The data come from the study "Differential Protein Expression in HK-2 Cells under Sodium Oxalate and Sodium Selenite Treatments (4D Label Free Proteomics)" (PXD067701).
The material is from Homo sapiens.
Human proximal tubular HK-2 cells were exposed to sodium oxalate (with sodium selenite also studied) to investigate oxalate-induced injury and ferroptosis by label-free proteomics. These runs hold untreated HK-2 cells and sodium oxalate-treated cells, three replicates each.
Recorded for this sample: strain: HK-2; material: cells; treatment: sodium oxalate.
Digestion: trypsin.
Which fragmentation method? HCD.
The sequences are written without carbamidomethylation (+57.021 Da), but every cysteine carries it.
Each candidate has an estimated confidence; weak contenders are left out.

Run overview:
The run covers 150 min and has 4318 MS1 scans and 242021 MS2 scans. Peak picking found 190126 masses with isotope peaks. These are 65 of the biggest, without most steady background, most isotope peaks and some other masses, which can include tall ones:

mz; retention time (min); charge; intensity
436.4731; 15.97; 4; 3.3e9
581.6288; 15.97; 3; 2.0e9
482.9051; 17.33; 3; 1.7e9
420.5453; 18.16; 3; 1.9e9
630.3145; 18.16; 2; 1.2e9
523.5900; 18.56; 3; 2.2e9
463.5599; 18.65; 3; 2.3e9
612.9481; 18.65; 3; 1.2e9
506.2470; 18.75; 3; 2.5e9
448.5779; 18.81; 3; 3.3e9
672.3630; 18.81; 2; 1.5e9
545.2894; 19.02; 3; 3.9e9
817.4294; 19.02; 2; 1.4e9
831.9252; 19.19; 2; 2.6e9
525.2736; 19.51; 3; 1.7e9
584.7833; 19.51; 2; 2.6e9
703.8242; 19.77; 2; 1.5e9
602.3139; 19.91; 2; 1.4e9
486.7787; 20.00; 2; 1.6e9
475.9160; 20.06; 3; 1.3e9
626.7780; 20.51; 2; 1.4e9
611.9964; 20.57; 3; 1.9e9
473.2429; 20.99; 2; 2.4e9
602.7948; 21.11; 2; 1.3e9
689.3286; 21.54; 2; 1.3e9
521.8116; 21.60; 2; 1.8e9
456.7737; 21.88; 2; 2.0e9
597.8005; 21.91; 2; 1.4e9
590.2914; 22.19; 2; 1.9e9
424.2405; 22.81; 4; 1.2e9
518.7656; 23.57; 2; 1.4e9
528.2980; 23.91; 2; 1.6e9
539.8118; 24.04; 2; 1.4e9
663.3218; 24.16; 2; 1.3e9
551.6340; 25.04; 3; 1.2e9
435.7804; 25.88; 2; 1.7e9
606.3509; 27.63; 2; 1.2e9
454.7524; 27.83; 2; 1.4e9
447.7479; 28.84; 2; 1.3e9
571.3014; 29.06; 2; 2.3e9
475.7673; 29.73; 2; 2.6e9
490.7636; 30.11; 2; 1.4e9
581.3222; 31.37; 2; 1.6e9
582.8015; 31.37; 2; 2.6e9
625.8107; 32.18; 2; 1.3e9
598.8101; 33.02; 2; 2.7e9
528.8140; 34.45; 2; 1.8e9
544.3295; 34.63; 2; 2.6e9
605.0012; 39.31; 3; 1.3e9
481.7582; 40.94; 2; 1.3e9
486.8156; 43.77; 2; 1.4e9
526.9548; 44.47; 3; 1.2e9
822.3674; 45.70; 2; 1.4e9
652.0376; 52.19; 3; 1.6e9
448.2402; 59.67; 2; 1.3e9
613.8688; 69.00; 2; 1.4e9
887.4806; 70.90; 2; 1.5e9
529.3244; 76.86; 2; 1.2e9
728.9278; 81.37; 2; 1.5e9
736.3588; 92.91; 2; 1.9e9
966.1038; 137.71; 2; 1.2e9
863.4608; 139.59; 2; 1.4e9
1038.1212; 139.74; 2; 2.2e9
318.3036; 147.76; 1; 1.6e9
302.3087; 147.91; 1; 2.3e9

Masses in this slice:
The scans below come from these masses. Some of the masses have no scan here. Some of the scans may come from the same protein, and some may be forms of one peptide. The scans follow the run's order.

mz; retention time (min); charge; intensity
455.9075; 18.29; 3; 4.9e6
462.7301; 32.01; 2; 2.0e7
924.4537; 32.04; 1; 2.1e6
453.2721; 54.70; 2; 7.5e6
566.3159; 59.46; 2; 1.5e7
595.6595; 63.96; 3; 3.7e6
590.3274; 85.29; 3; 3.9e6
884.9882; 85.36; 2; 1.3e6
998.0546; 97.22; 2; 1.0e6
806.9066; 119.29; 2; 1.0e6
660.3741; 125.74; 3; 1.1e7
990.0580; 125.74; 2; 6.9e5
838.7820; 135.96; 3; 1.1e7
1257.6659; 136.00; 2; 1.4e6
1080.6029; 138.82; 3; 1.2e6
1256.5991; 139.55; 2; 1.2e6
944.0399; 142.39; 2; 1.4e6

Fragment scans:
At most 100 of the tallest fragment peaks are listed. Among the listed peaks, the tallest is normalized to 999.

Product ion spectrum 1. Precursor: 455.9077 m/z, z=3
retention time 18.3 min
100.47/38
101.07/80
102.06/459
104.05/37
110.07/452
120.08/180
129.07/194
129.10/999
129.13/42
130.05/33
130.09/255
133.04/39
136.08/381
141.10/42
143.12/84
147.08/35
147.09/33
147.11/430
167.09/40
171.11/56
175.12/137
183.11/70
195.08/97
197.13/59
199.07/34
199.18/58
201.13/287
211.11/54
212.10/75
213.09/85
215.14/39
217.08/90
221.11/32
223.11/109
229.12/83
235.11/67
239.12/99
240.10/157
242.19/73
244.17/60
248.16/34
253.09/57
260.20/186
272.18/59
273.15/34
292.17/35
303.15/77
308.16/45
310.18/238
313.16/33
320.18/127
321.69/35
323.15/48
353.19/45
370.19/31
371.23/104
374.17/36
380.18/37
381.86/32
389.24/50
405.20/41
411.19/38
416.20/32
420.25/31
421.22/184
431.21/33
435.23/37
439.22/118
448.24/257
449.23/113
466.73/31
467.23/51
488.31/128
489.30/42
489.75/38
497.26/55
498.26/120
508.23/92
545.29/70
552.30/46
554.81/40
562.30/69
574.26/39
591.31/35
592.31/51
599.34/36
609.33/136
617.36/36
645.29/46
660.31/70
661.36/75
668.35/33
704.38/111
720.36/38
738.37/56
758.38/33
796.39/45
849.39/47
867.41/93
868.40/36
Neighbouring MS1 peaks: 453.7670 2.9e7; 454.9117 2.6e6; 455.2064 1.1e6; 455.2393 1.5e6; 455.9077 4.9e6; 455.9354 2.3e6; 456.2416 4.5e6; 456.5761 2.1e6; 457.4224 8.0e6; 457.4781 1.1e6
What each peak is: y1 +K at 147.11, y2 +Y at 310.18, y3 +E at 439.22, y4 +I at 552.30, y5 +G at 609.33, y6 +E at 738.37, y7 +E at 867.41, y8^2 +K at 498.26, y9^2 +L at 554.81, y1-H2O at 129.10, y1-NH3 at 130.09, y2-H2O at 292.17, y2-NH3^2 at 147.08, y3-H2O at 421.22, y5-H2O at 591.31, y5-NH3 at 592.31, y6-H2O at 720.36, y7-H2O at 849.39, y8-NH3^2 at 489.75, b2-H2O at 240.10, b3-H2O at 353.19, b6-H2O^2 at 370.19, b7-H2O at 796.39, a1 at 102.06, int LKE at 371.23, imm(Q) at 101.07, imm(Y) at 136.08
Proposed sequence: EQLKEEGIEYK (secure)
From: Dihydrolipoyl dehydrogenase, mitochondrial (DLD, P09622)

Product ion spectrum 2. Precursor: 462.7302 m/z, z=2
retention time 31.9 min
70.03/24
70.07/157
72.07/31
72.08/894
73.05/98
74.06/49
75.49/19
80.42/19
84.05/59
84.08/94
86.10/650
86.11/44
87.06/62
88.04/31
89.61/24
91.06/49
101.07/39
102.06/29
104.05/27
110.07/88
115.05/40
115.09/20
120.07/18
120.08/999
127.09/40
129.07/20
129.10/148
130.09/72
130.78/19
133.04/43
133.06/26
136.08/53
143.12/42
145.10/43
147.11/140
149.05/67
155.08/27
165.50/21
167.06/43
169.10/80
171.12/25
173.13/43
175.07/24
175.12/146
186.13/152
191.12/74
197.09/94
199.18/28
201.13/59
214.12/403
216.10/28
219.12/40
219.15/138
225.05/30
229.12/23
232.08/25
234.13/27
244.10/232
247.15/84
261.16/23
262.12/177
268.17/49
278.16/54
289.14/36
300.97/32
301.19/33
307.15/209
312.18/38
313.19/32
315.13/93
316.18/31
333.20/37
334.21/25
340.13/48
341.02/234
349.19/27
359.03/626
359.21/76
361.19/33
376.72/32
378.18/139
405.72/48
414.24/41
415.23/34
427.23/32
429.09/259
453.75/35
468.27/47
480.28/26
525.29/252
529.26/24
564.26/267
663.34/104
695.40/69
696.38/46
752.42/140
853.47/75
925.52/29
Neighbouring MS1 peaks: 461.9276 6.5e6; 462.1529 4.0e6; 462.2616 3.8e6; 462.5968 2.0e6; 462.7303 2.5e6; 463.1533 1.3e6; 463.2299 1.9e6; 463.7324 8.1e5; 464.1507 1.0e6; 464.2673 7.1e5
What each peak is: y1 +K at 147.11, y2 +C at 307.15, y3 +A at 378.18, y4 +W at 564.26, y5 +V at 663.34, b2 +GG at 115.05, b3 +F at 262.12, b4 +V at 361.19, y1-H2O at 129.10, y1-NH3 at 130.09, y2-H2O at 289.14, b5-H2O at 529.26, a2 at 87.06, a3 at 234.13, imm(V) at 72.08, imm(K-NH3) at 84.08, imm(F) at 120.08, imm(C(cam)) at 133.04
Proposed sequence: GGFVWACK (secure)
From: Isocitrate dehydrogenase [NADP], mitochondrial (IDH2, P48735)

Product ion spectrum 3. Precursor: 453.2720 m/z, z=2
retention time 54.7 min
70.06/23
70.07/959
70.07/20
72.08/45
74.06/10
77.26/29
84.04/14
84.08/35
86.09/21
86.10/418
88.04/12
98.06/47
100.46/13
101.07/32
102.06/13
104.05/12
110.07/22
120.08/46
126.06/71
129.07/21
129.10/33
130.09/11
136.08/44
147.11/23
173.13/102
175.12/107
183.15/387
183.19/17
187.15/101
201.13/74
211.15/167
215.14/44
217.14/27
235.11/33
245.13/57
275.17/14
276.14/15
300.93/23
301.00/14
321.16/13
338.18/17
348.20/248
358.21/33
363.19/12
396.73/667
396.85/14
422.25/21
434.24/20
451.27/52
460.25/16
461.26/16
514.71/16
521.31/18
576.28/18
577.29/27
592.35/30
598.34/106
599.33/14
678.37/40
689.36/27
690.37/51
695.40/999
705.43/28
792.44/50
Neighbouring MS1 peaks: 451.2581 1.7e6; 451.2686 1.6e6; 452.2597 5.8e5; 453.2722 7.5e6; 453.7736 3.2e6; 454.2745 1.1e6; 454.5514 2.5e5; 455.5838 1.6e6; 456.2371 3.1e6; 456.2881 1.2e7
What each peak is: y1 +R at 175.12, y2 +Y at 338.18, y3 +I at 451.27, y4 +F at 598.34, y5 +P at 695.40, y5^2 at 348.20, y6 +P at 792.44, y6^2 at 396.73, b2 +LP at 211.15, y2-NH3 at 321.16, y3-NH3 at 434.24, y5-NH3 at 678.37, a2 at 183.15, int PF at 245.13, int PFI at 358.21, imm(P) at 70.07, imm(L/I) at 86.10, imm(F) at 120.08, imm(Y) at 136.08
Proposed sequence: LPPFIYR (secure)
From: Zinc finger CCHC domain-containing protein 8 (ZCCHC8, Q6NZY4)

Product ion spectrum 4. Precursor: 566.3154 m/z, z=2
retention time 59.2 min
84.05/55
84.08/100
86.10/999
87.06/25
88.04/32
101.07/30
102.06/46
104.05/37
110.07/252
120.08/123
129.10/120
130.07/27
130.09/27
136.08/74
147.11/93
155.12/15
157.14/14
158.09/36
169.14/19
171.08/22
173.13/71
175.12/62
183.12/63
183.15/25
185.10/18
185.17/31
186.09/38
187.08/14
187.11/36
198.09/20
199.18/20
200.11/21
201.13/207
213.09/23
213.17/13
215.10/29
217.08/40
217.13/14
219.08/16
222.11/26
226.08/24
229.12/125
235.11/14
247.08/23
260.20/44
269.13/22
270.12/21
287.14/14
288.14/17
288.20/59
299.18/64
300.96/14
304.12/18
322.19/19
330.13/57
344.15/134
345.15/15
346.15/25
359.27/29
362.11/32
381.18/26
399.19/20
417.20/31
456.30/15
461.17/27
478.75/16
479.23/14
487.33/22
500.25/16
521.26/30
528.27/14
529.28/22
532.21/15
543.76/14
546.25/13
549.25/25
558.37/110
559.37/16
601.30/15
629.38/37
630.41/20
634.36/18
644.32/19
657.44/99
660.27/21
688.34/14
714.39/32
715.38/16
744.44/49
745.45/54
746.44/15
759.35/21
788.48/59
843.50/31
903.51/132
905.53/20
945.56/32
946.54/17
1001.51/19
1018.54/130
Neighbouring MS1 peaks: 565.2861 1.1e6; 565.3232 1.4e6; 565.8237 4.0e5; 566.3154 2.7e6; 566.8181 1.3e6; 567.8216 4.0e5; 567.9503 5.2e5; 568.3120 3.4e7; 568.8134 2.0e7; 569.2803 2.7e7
What each peak is: y1 +K at 147.11, y2 +L at 260.20, y3 +V at 359.27, y4 +Q at 487.33, y5 +A at 558.37, y6 +V at 657.44, y7 +M at 788.48, y8 +D at 903.51, y9 +D at 1018.54, b2 +ID at 229.12, b3 +D at 344.15, y1-H2O at 129.10, y1-NH3 at 130.09, y9-NH3 at 1001.51, a2 at 201.13, int VL-CO at 185.17, int AQ at 200.11, int VL at 213.17, int VAQ at 299.18, int DMV at 346.15, int DDM at 362.11, imm(Q-NH3) at 84.05, imm(K-NH3) at 84.08, imm(L/I) at 86.10, imm(D) at 88.04, imm(Q) at 101.07, imm(M) at 104.05
Proposed sequence: IDDMVAQVLK (secure)
From: Isocitrate dehydrogenase [NADP], mitochondrial (IDH2, P48735)

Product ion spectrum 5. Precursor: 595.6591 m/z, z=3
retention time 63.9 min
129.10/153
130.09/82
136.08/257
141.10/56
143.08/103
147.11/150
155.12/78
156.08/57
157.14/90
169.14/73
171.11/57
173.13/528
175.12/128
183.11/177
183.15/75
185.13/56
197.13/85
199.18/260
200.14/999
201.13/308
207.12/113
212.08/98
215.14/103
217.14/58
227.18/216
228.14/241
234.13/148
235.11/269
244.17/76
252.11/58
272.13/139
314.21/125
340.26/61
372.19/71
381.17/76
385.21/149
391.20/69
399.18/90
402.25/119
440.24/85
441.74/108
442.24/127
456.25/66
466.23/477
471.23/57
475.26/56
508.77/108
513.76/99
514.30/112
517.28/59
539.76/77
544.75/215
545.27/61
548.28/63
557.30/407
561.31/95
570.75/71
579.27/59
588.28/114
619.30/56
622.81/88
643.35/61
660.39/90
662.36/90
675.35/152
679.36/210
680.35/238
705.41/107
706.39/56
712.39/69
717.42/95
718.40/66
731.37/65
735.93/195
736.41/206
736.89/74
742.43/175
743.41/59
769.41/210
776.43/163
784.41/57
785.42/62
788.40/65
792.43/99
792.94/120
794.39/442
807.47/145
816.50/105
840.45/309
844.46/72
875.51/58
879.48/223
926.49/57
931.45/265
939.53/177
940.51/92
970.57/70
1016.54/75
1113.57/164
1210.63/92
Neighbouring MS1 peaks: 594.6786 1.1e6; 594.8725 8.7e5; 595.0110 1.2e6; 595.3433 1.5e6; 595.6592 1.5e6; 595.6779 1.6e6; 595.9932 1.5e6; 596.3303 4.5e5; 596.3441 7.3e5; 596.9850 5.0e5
What each peak is: y1 +K at 147.11, y6 at 712.39, y7 +G at 769.41, y7^2 at 385.21, y8 +A at 840.45, y9 +V at 939.53, y12 +GDV at 1210.63, y13^2 +I at 662.36, b2 +NI at 228.14, b3 +Y at 391.20, b10 at 1016.54, y1-H2O at 129.10, y1-NH3 at 130.09, y9-CH4SO at 875.51, a2 at 200.14, int GDV at 272.13, imm(Y) at 136.08
Proposed sequence: NIYAIGDVVAGPM(ox)LAHK (probable); NIYAIGDVVAGP(ox)MLAHK (outside chance)
Too few site-determining ions to place the modification firmly.
From: Dihydrolipoyl dehydrogenase, mitochondrial (DLD, P09622)

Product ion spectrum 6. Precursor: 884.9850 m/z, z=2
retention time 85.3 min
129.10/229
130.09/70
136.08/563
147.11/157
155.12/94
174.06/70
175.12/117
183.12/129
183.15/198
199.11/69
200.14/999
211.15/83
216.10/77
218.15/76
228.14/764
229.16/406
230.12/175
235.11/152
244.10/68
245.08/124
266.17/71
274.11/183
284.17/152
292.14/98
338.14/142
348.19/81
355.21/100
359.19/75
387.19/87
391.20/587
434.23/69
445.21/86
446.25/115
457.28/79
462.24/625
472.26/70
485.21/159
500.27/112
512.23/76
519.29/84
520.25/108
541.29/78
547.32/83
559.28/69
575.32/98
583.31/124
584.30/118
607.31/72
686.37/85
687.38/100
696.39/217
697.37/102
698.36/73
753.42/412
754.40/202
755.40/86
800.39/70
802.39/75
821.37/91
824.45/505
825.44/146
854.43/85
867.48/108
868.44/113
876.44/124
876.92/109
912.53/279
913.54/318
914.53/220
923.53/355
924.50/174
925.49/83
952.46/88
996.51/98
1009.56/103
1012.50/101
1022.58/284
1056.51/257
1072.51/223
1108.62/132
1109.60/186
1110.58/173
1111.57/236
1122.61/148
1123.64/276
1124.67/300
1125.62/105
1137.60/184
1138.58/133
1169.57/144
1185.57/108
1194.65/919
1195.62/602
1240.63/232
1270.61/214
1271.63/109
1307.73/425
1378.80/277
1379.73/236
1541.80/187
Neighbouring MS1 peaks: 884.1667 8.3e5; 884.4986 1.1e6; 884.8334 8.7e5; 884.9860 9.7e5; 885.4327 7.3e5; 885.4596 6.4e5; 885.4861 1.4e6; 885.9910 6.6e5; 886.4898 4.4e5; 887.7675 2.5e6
Relative to scan 5, the neutral mass is about 16.00 Da lighter. Recurring here: that scan's b2, b3 and y1. Moved by the same mass: scan 5's y6 to 696.39, y7 to 753.42, y8 to 824.45, y9 to 923.53, y12 to 1194.65.
What each peak is: y1 +K at 147.11, y2 +H at 284.17, y3 +A at 355.21, y6 +PML at 696.39, y7 +G at 753.42, y8 +A at 824.45, y9 +V at 923.53, y10 +V at 1022.58, y12 +GD at 1194.65, y13 +I at 1307.73, y15 +YA at 1541.80, b2 +NI at 228.14, b3 +Y at 391.20, b4 +A at 462.24, b5 +I at 575.32, y1-H2O at 129.10, y1-NH3 at 130.09, b4-NH3 at 445.21, a2 at 200.14, int IYA at 348.19, imm(Y) at 136.08
Proposed sequence: NIYAIGDVVAGPMLAHK (secure)
From: Dihydrolipoyl dehydrogenase, mitochondrial (DLD, P09622)

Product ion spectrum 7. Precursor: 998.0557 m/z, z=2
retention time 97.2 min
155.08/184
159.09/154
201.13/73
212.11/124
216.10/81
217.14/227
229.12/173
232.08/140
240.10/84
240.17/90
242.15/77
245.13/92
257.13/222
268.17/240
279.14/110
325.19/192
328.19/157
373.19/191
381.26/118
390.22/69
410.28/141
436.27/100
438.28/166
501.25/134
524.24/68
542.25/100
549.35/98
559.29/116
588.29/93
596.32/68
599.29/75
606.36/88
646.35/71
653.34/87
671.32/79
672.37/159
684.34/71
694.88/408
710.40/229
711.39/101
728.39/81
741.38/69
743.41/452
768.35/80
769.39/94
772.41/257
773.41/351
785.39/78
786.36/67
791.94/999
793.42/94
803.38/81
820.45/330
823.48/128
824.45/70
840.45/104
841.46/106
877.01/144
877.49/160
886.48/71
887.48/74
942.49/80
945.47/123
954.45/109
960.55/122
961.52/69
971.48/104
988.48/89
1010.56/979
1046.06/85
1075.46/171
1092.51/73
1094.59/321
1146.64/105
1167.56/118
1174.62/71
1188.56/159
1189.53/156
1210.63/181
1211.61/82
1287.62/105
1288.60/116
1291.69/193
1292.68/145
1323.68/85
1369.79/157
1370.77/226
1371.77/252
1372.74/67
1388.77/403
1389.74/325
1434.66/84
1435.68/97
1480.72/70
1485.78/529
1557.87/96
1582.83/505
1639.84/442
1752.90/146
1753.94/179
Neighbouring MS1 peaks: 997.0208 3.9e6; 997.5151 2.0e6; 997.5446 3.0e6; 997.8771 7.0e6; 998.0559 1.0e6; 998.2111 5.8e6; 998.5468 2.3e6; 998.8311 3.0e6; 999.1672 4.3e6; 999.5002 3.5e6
Relative to scan 5, this peptide measures about 210.14 Da heavier. Recurring here: scan 5's y8 and y12. Moved by the same mass: that scan's b2 to 438.28 (b4 here).
What each peak is: y7 at 769.39, y8 +A at 840.45, y12 at 1210.63, y13 +I at 1323.68, b3 +IPN at 325.19, b4 +I at 438.28, b6 +YA at 672.37, y12-CH4SO at 1146.64, a4 at 410.28
Proposed sequence: IPNIYAIGDVVAGPM(ox)LAHK (probable)
From: Dihydrolipoyl dehydrogenase, mitochondrial (DLD, P09622)

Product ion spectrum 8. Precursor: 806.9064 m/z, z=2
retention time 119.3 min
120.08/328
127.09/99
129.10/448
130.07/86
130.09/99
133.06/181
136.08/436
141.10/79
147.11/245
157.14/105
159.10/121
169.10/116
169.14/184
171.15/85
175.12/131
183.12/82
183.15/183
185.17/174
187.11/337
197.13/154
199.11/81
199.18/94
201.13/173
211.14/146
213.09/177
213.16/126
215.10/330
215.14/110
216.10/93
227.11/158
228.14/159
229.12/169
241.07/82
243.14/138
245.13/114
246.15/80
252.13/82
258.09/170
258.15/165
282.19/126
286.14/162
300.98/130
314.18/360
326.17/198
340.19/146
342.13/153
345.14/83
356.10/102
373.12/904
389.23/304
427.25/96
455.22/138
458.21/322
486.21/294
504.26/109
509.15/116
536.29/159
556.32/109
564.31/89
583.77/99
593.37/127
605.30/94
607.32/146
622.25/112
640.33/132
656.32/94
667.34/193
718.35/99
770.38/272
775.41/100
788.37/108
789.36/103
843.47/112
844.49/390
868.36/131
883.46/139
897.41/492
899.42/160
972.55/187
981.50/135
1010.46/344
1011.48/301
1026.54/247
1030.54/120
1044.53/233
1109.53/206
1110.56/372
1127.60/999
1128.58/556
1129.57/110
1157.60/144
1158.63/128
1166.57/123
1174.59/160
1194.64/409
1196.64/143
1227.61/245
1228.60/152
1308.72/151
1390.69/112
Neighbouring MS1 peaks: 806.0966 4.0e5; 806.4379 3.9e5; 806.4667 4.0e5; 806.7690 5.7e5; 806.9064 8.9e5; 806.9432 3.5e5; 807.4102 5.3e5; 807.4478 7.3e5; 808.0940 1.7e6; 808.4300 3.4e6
What each peak is: y1 +K at 147.11, y5 at 536.29, y6 +A at 607.32, y7 +Y at 770.38, y8 +I at 883.46, y9 +F at 1030.54, y10 +P at 1127.60, y10^2 at 564.31, b2 +CP at 258.09, b3 +D at 373.12, y1-H2O at 129.10, y1-NH3 at 130.09, y2-NH3 at 258.15, y10-NH3 at 1110.56, int PDL at 326.17, imm(F) at 120.08, imm(Y) at 136.08
Proposed sequence: CPDLPFIYAFGGQK (secure)
From: Periodic tryptophan protein 1 homolog (PWP1, Q13610)

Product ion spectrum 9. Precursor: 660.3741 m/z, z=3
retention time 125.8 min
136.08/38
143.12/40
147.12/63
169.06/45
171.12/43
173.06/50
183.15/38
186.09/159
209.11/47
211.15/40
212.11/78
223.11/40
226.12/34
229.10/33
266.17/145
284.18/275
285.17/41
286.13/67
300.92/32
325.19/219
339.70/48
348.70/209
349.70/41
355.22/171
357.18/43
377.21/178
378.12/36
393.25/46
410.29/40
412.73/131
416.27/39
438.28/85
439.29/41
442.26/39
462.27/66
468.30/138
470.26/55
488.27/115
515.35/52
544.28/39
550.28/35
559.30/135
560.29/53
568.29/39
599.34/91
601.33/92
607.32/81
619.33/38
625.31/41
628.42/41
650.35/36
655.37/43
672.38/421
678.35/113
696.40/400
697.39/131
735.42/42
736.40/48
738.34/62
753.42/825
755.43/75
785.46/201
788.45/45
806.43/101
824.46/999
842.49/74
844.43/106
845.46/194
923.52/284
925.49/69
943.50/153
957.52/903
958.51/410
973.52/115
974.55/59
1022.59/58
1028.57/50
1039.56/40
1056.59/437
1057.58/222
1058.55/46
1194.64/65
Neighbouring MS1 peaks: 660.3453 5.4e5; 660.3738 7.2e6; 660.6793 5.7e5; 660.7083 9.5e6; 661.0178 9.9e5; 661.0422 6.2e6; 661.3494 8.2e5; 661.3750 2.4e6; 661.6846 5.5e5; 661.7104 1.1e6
Compared with scan 7, the neutral mass is about 16.00 Da lighter. The peaks in common include scan 7's b3, b4 and b6. Shifted by that mass: that scan's y8 to 824.46, y12 to 1194.64.
What each peak is: y1 +K at 147.12, y2 +H at 284.18, y3 +A at 355.22, y4 +L at 468.30, y5 +M at 599.34, y6 +P at 696.40, y6^2 at 348.70, y7 +G at 753.42, y7^2 at 377.21, y8 +A at 824.46, y8^2 at 412.73, y9 +V at 923.52, y9^2 at 462.27, y10 +V at 1022.59, y12 +GD at 1194.64, b2 +IP at 211.15, b3 +N at 325.19, b4 +I at 438.28, b5 +Y at 601.33, b6 +A at 672.38, b7 +I at 785.46, b8 +G at 842.49, b9 +D at 957.52, b10 +V at 1056.59, y2-H2O at 266.17, y7-NH3 at 736.40, b10-NH3 at 1039.56, a2 at 183.15, int IG-CO at 143.12, int IG at 171.12, int GD at 173.06, int AH at 209.11, int PN at 212.11, int AGP at 226.12, int PM at 229.10, int AIGD at 357.18, imm(Y) at 136.08
Proposed sequence: IPNIYAIGDVVAGPMLAHK (secure)
From: Dihydrolipoyl dehydrogenase, mitochondrial (DLD, P09622)

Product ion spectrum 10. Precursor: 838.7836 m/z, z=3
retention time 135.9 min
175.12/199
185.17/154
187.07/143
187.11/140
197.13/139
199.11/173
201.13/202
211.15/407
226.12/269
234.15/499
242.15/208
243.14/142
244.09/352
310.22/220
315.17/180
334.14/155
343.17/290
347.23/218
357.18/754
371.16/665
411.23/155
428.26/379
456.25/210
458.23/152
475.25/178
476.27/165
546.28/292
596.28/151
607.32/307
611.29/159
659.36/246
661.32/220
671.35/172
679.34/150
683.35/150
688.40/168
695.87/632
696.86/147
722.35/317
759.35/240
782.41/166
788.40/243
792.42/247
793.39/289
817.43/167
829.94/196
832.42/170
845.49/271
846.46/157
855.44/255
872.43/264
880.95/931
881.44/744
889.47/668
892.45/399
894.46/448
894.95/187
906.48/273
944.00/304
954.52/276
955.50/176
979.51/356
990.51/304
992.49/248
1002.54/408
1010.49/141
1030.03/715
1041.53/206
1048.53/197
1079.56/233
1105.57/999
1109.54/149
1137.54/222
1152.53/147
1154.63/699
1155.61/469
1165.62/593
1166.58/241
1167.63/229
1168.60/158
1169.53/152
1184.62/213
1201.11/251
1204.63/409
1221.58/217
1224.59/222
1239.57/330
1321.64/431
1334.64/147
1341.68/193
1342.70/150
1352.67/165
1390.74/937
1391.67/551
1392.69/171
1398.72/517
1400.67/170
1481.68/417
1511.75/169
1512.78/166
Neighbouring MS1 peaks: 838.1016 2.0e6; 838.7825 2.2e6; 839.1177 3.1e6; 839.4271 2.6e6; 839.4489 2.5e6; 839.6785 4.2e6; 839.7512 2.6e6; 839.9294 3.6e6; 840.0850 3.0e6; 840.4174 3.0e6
What each peak is: y2 +SK at 234.15, y3 +I at 347.23, y4 +E at 476.27, y5 +M at 607.32, y6 +D at 722.35, y8 +GI at 892.45, y10 +GV at 1048.53, y11 +G at 1105.57, y12 +V at 1204.63, y13 +H at 1341.68, y13^2 at 671.35, y14 +G at 1398.72, y16^2 +FL at 829.94, y17^2 +E at 894.46, y18^2 +V at 944.00, y19^2 +A at 979.51, y20^2 +T at 1030.03, y21^2 +V at 1079.56, y24^2 +GAD at 1201.11, b3 +LGA at 242.15, b4 +D at 357.18, b5 +V at 456.25, b20^2 at 954.52, b24^2 at 1184.62, y7-H2O at 817.43, b12-H2O at 1155.61, a5 at 428.26, int GAD at 244.09, int GADV at 343.17
Proposed sequence: LGADVTAVEFLGHVGGVGIDMEISK (secure)
From: Dihydrolipoyl dehydrogenase, mitochondrial (DLD, P09622)
Probably mixed in: LAQDDLHIMDSLELPTGDPQYLTELAHYR [z=4] - y1 at 175.12, y3 at 475.25, y4 at 546.28, b7 at 793.39, b8 at 906.48, y8 at 1002.54, y9 at 1165.62, b11 at 1239.57, b12 at 1352.67

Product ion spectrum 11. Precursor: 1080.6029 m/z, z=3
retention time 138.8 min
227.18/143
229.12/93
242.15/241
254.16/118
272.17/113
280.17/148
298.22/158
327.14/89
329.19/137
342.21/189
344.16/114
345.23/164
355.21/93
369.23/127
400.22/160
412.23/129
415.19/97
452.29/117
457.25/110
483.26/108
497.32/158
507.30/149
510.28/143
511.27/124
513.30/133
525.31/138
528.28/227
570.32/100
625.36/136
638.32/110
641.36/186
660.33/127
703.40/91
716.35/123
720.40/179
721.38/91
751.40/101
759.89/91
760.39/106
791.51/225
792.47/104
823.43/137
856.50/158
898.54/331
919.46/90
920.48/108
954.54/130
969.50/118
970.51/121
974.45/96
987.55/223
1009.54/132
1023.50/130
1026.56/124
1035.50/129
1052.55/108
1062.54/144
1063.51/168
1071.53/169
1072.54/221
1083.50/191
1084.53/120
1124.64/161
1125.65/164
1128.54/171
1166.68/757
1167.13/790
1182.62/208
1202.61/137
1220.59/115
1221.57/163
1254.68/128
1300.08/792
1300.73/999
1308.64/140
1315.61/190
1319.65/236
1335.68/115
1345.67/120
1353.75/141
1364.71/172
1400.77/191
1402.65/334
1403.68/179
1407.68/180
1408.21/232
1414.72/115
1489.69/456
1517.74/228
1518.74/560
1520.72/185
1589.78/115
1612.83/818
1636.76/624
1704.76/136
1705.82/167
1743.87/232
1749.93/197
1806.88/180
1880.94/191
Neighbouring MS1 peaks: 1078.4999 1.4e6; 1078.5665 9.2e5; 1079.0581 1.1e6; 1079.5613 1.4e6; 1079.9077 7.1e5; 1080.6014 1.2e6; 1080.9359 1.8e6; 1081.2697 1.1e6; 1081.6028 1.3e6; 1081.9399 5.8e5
What each peak is: y3 +AVR at 345.23, y8 at 954.54, y10 +GL at 1124.64, y12 +FE at 1400.77, y14 +PD at 1612.83, y15 +M at 1743.87, y16 +H at 1880.94, b3 +ALL at 298.22, b5 +QS at 513.30, b6 +G at 570.32, b7 +A at 641.36, b18^2 at 920.48, b8-H2O at 720.40, b8-NH3 at 721.38, b11-H2O at 987.55
Proposed sequence: ALLQSGAPAVPQLLHMPDFEGLYPVHLAVR (probable)
From: Nuclear factor NF-kappa-B p100 subunit (NFKB2, Q00653)

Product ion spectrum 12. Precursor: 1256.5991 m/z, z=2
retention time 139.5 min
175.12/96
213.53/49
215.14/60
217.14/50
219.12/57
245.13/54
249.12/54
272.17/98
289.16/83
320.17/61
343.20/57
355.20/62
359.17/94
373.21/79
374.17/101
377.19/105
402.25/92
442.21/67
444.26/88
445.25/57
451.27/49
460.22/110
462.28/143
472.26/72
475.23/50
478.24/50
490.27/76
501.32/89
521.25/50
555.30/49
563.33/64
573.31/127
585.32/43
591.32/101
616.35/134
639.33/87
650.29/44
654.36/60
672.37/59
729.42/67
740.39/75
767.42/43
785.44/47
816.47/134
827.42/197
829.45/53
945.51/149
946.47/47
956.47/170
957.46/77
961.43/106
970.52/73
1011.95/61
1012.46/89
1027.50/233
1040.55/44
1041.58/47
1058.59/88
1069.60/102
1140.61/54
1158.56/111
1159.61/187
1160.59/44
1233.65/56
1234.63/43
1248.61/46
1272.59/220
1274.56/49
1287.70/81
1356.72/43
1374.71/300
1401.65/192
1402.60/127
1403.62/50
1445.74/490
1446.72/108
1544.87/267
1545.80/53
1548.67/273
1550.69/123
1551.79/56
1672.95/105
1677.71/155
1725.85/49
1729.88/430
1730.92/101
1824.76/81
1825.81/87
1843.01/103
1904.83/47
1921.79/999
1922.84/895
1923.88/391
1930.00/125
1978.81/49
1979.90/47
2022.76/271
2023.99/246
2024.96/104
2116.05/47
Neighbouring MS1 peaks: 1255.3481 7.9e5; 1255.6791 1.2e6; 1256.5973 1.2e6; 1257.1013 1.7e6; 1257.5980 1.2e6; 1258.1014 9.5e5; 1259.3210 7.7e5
What each peak is: y1 +R at 175.12, y3 +YL at 451.27, y5 +GM at 639.33, y6 +T at 740.39, y7 +S at 827.42, y8 +E at 956.47, y9 +A at 1027.50, y10 +M at 1158.56, y11 +N at 1272.59, y12 +E at 1401.65, y13 +F at 1548.67, y14 +E at 1677.71, y15 +F at 1824.76, y16^2 +P at 961.43, y17^2 +T at 1011.95, b2 +FA at 219.12, b3 +T at 320.17, b4 +G at 377.19, b5 +I at 490.27, b6 +T at 591.32, y16-NH3 at 1904.83, b4-H2O at 359.17, b5-H2O at 472.26, b6-H2O at 573.31, b9-H2O at 946.47, a5 at 462.28, int TGI at 272.17, int ATGI at 343.20, int TGIT at 373.21, int PFEFE at 650.29, y17^2 13C at 1012.46
Proposed sequence: FATGITPFEFENMAESTGMYLR (secure)
From: Zinc finger CCHC domain-containing protein 8 (ZCCHC8, Q6NZY4)

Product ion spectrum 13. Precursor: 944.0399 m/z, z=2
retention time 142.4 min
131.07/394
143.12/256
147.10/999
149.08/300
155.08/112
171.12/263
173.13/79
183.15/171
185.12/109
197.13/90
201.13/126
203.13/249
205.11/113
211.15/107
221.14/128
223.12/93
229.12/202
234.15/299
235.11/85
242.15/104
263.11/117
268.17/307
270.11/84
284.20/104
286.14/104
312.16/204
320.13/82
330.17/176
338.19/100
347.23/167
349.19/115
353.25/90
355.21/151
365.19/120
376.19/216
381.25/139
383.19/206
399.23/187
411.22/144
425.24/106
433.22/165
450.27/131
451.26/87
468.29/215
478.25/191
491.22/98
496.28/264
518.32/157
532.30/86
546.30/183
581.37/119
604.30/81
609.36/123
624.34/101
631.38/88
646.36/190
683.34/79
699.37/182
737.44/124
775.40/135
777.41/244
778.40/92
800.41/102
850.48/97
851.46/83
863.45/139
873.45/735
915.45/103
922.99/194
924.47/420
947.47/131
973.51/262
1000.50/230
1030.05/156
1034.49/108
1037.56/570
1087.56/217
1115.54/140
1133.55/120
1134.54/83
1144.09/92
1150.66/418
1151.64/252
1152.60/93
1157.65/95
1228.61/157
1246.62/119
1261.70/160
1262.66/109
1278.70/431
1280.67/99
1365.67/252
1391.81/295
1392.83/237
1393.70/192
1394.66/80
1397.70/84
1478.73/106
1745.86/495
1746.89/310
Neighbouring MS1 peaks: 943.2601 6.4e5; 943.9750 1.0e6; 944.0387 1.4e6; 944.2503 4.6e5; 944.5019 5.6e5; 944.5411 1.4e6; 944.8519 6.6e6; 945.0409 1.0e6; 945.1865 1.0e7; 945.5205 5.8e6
What each peak is: y2 +SK at 234.15, y3 +I at 347.23, y5 +NA at 532.30, y6 +N at 646.36, y7 +M at 777.41, y8 +F at 924.47, y9 +L at 1037.56, y10 +I at 1150.66, y11 +Q at 1278.70, y12 +L at 1391.81, b2 +LD at 229.12, b3 +G at 286.14, b4 +P at 383.19, b5 +I at 496.28, b6 +L at 609.36, b7 +Q at 737.44, y11-NH3 at 1261.70, b4-H2O at 365.19, a2 at 201.13, a5 at 468.29
Proposed sequence: LDGPILQILFMNNAISK (secure)
From: Zinc finger CCHC domain-containing protein 8 (ZCCHC8, Q6NZY4)

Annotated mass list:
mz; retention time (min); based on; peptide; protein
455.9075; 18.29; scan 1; EQLKEEGIEYK; DLD
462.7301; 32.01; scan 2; GGFVWACK; IDH2
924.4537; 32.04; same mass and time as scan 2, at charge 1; GGFVWACK; IDH2
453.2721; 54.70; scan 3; LPPFIYR; ZCCHC8
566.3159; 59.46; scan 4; IDDMVAQVLK; IDH2
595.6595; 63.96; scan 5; NIYAIGDVVAGPM(ox)LAHK (site uncertain); DLD
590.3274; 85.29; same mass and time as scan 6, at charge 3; NIYAIGDVVAGPMLAHK; DLD
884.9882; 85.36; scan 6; NIYAIGDVVAGPMLAHK; DLD
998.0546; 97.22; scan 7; IPNIYAIGDVVAGPM(ox)LAHK; DLD
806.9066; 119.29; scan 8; CPDLPFIYAFGGQK; PWP1
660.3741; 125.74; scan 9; IPNIYAIGDVVAGPMLAHK; DLD
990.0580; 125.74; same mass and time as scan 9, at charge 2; IPNIYAIGDVVAGPMLAHK; DLD
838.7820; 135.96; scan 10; LGADVTAVEFLGHVGGVGIDMEISK; DLD
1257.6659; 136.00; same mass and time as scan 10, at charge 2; LGADVTAVEFLGHVGGVGIDMEISK; DLD
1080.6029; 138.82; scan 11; ALLQSGAPAVPQLLHMPDFEGLYPVHLAVR; NFKB2
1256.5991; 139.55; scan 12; FATGITPFEFENMAESTGMYLR; ZCCHC8
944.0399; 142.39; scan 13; LDGPILQILFMNNAISK; ZCCHC8

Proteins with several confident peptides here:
- Scans 1, 5, 6, 7, 9 and 10: 4 peptides of Dihydrolipoyl dehydrogenase, mitochondrial (DLD, P09622). These scans cover residues 235-259, 347-365 and 407-417 of its 509 residues.
- Scans 2 and 4: 2 peptides of Isocitrate dehydrogenase [NADP], mitochondrial (IDH2, P48735). These scans cover residues 290-299 and 302-309 of its 452 residues.
- Scans 3, 12 and 13: 3 peptides of Zinc finger CCHC domain-containing protein 8 (ZCCHC8, Q6NZY4). These scans cover residues 90-106, 306-312 and 666-687 of its 707 residues.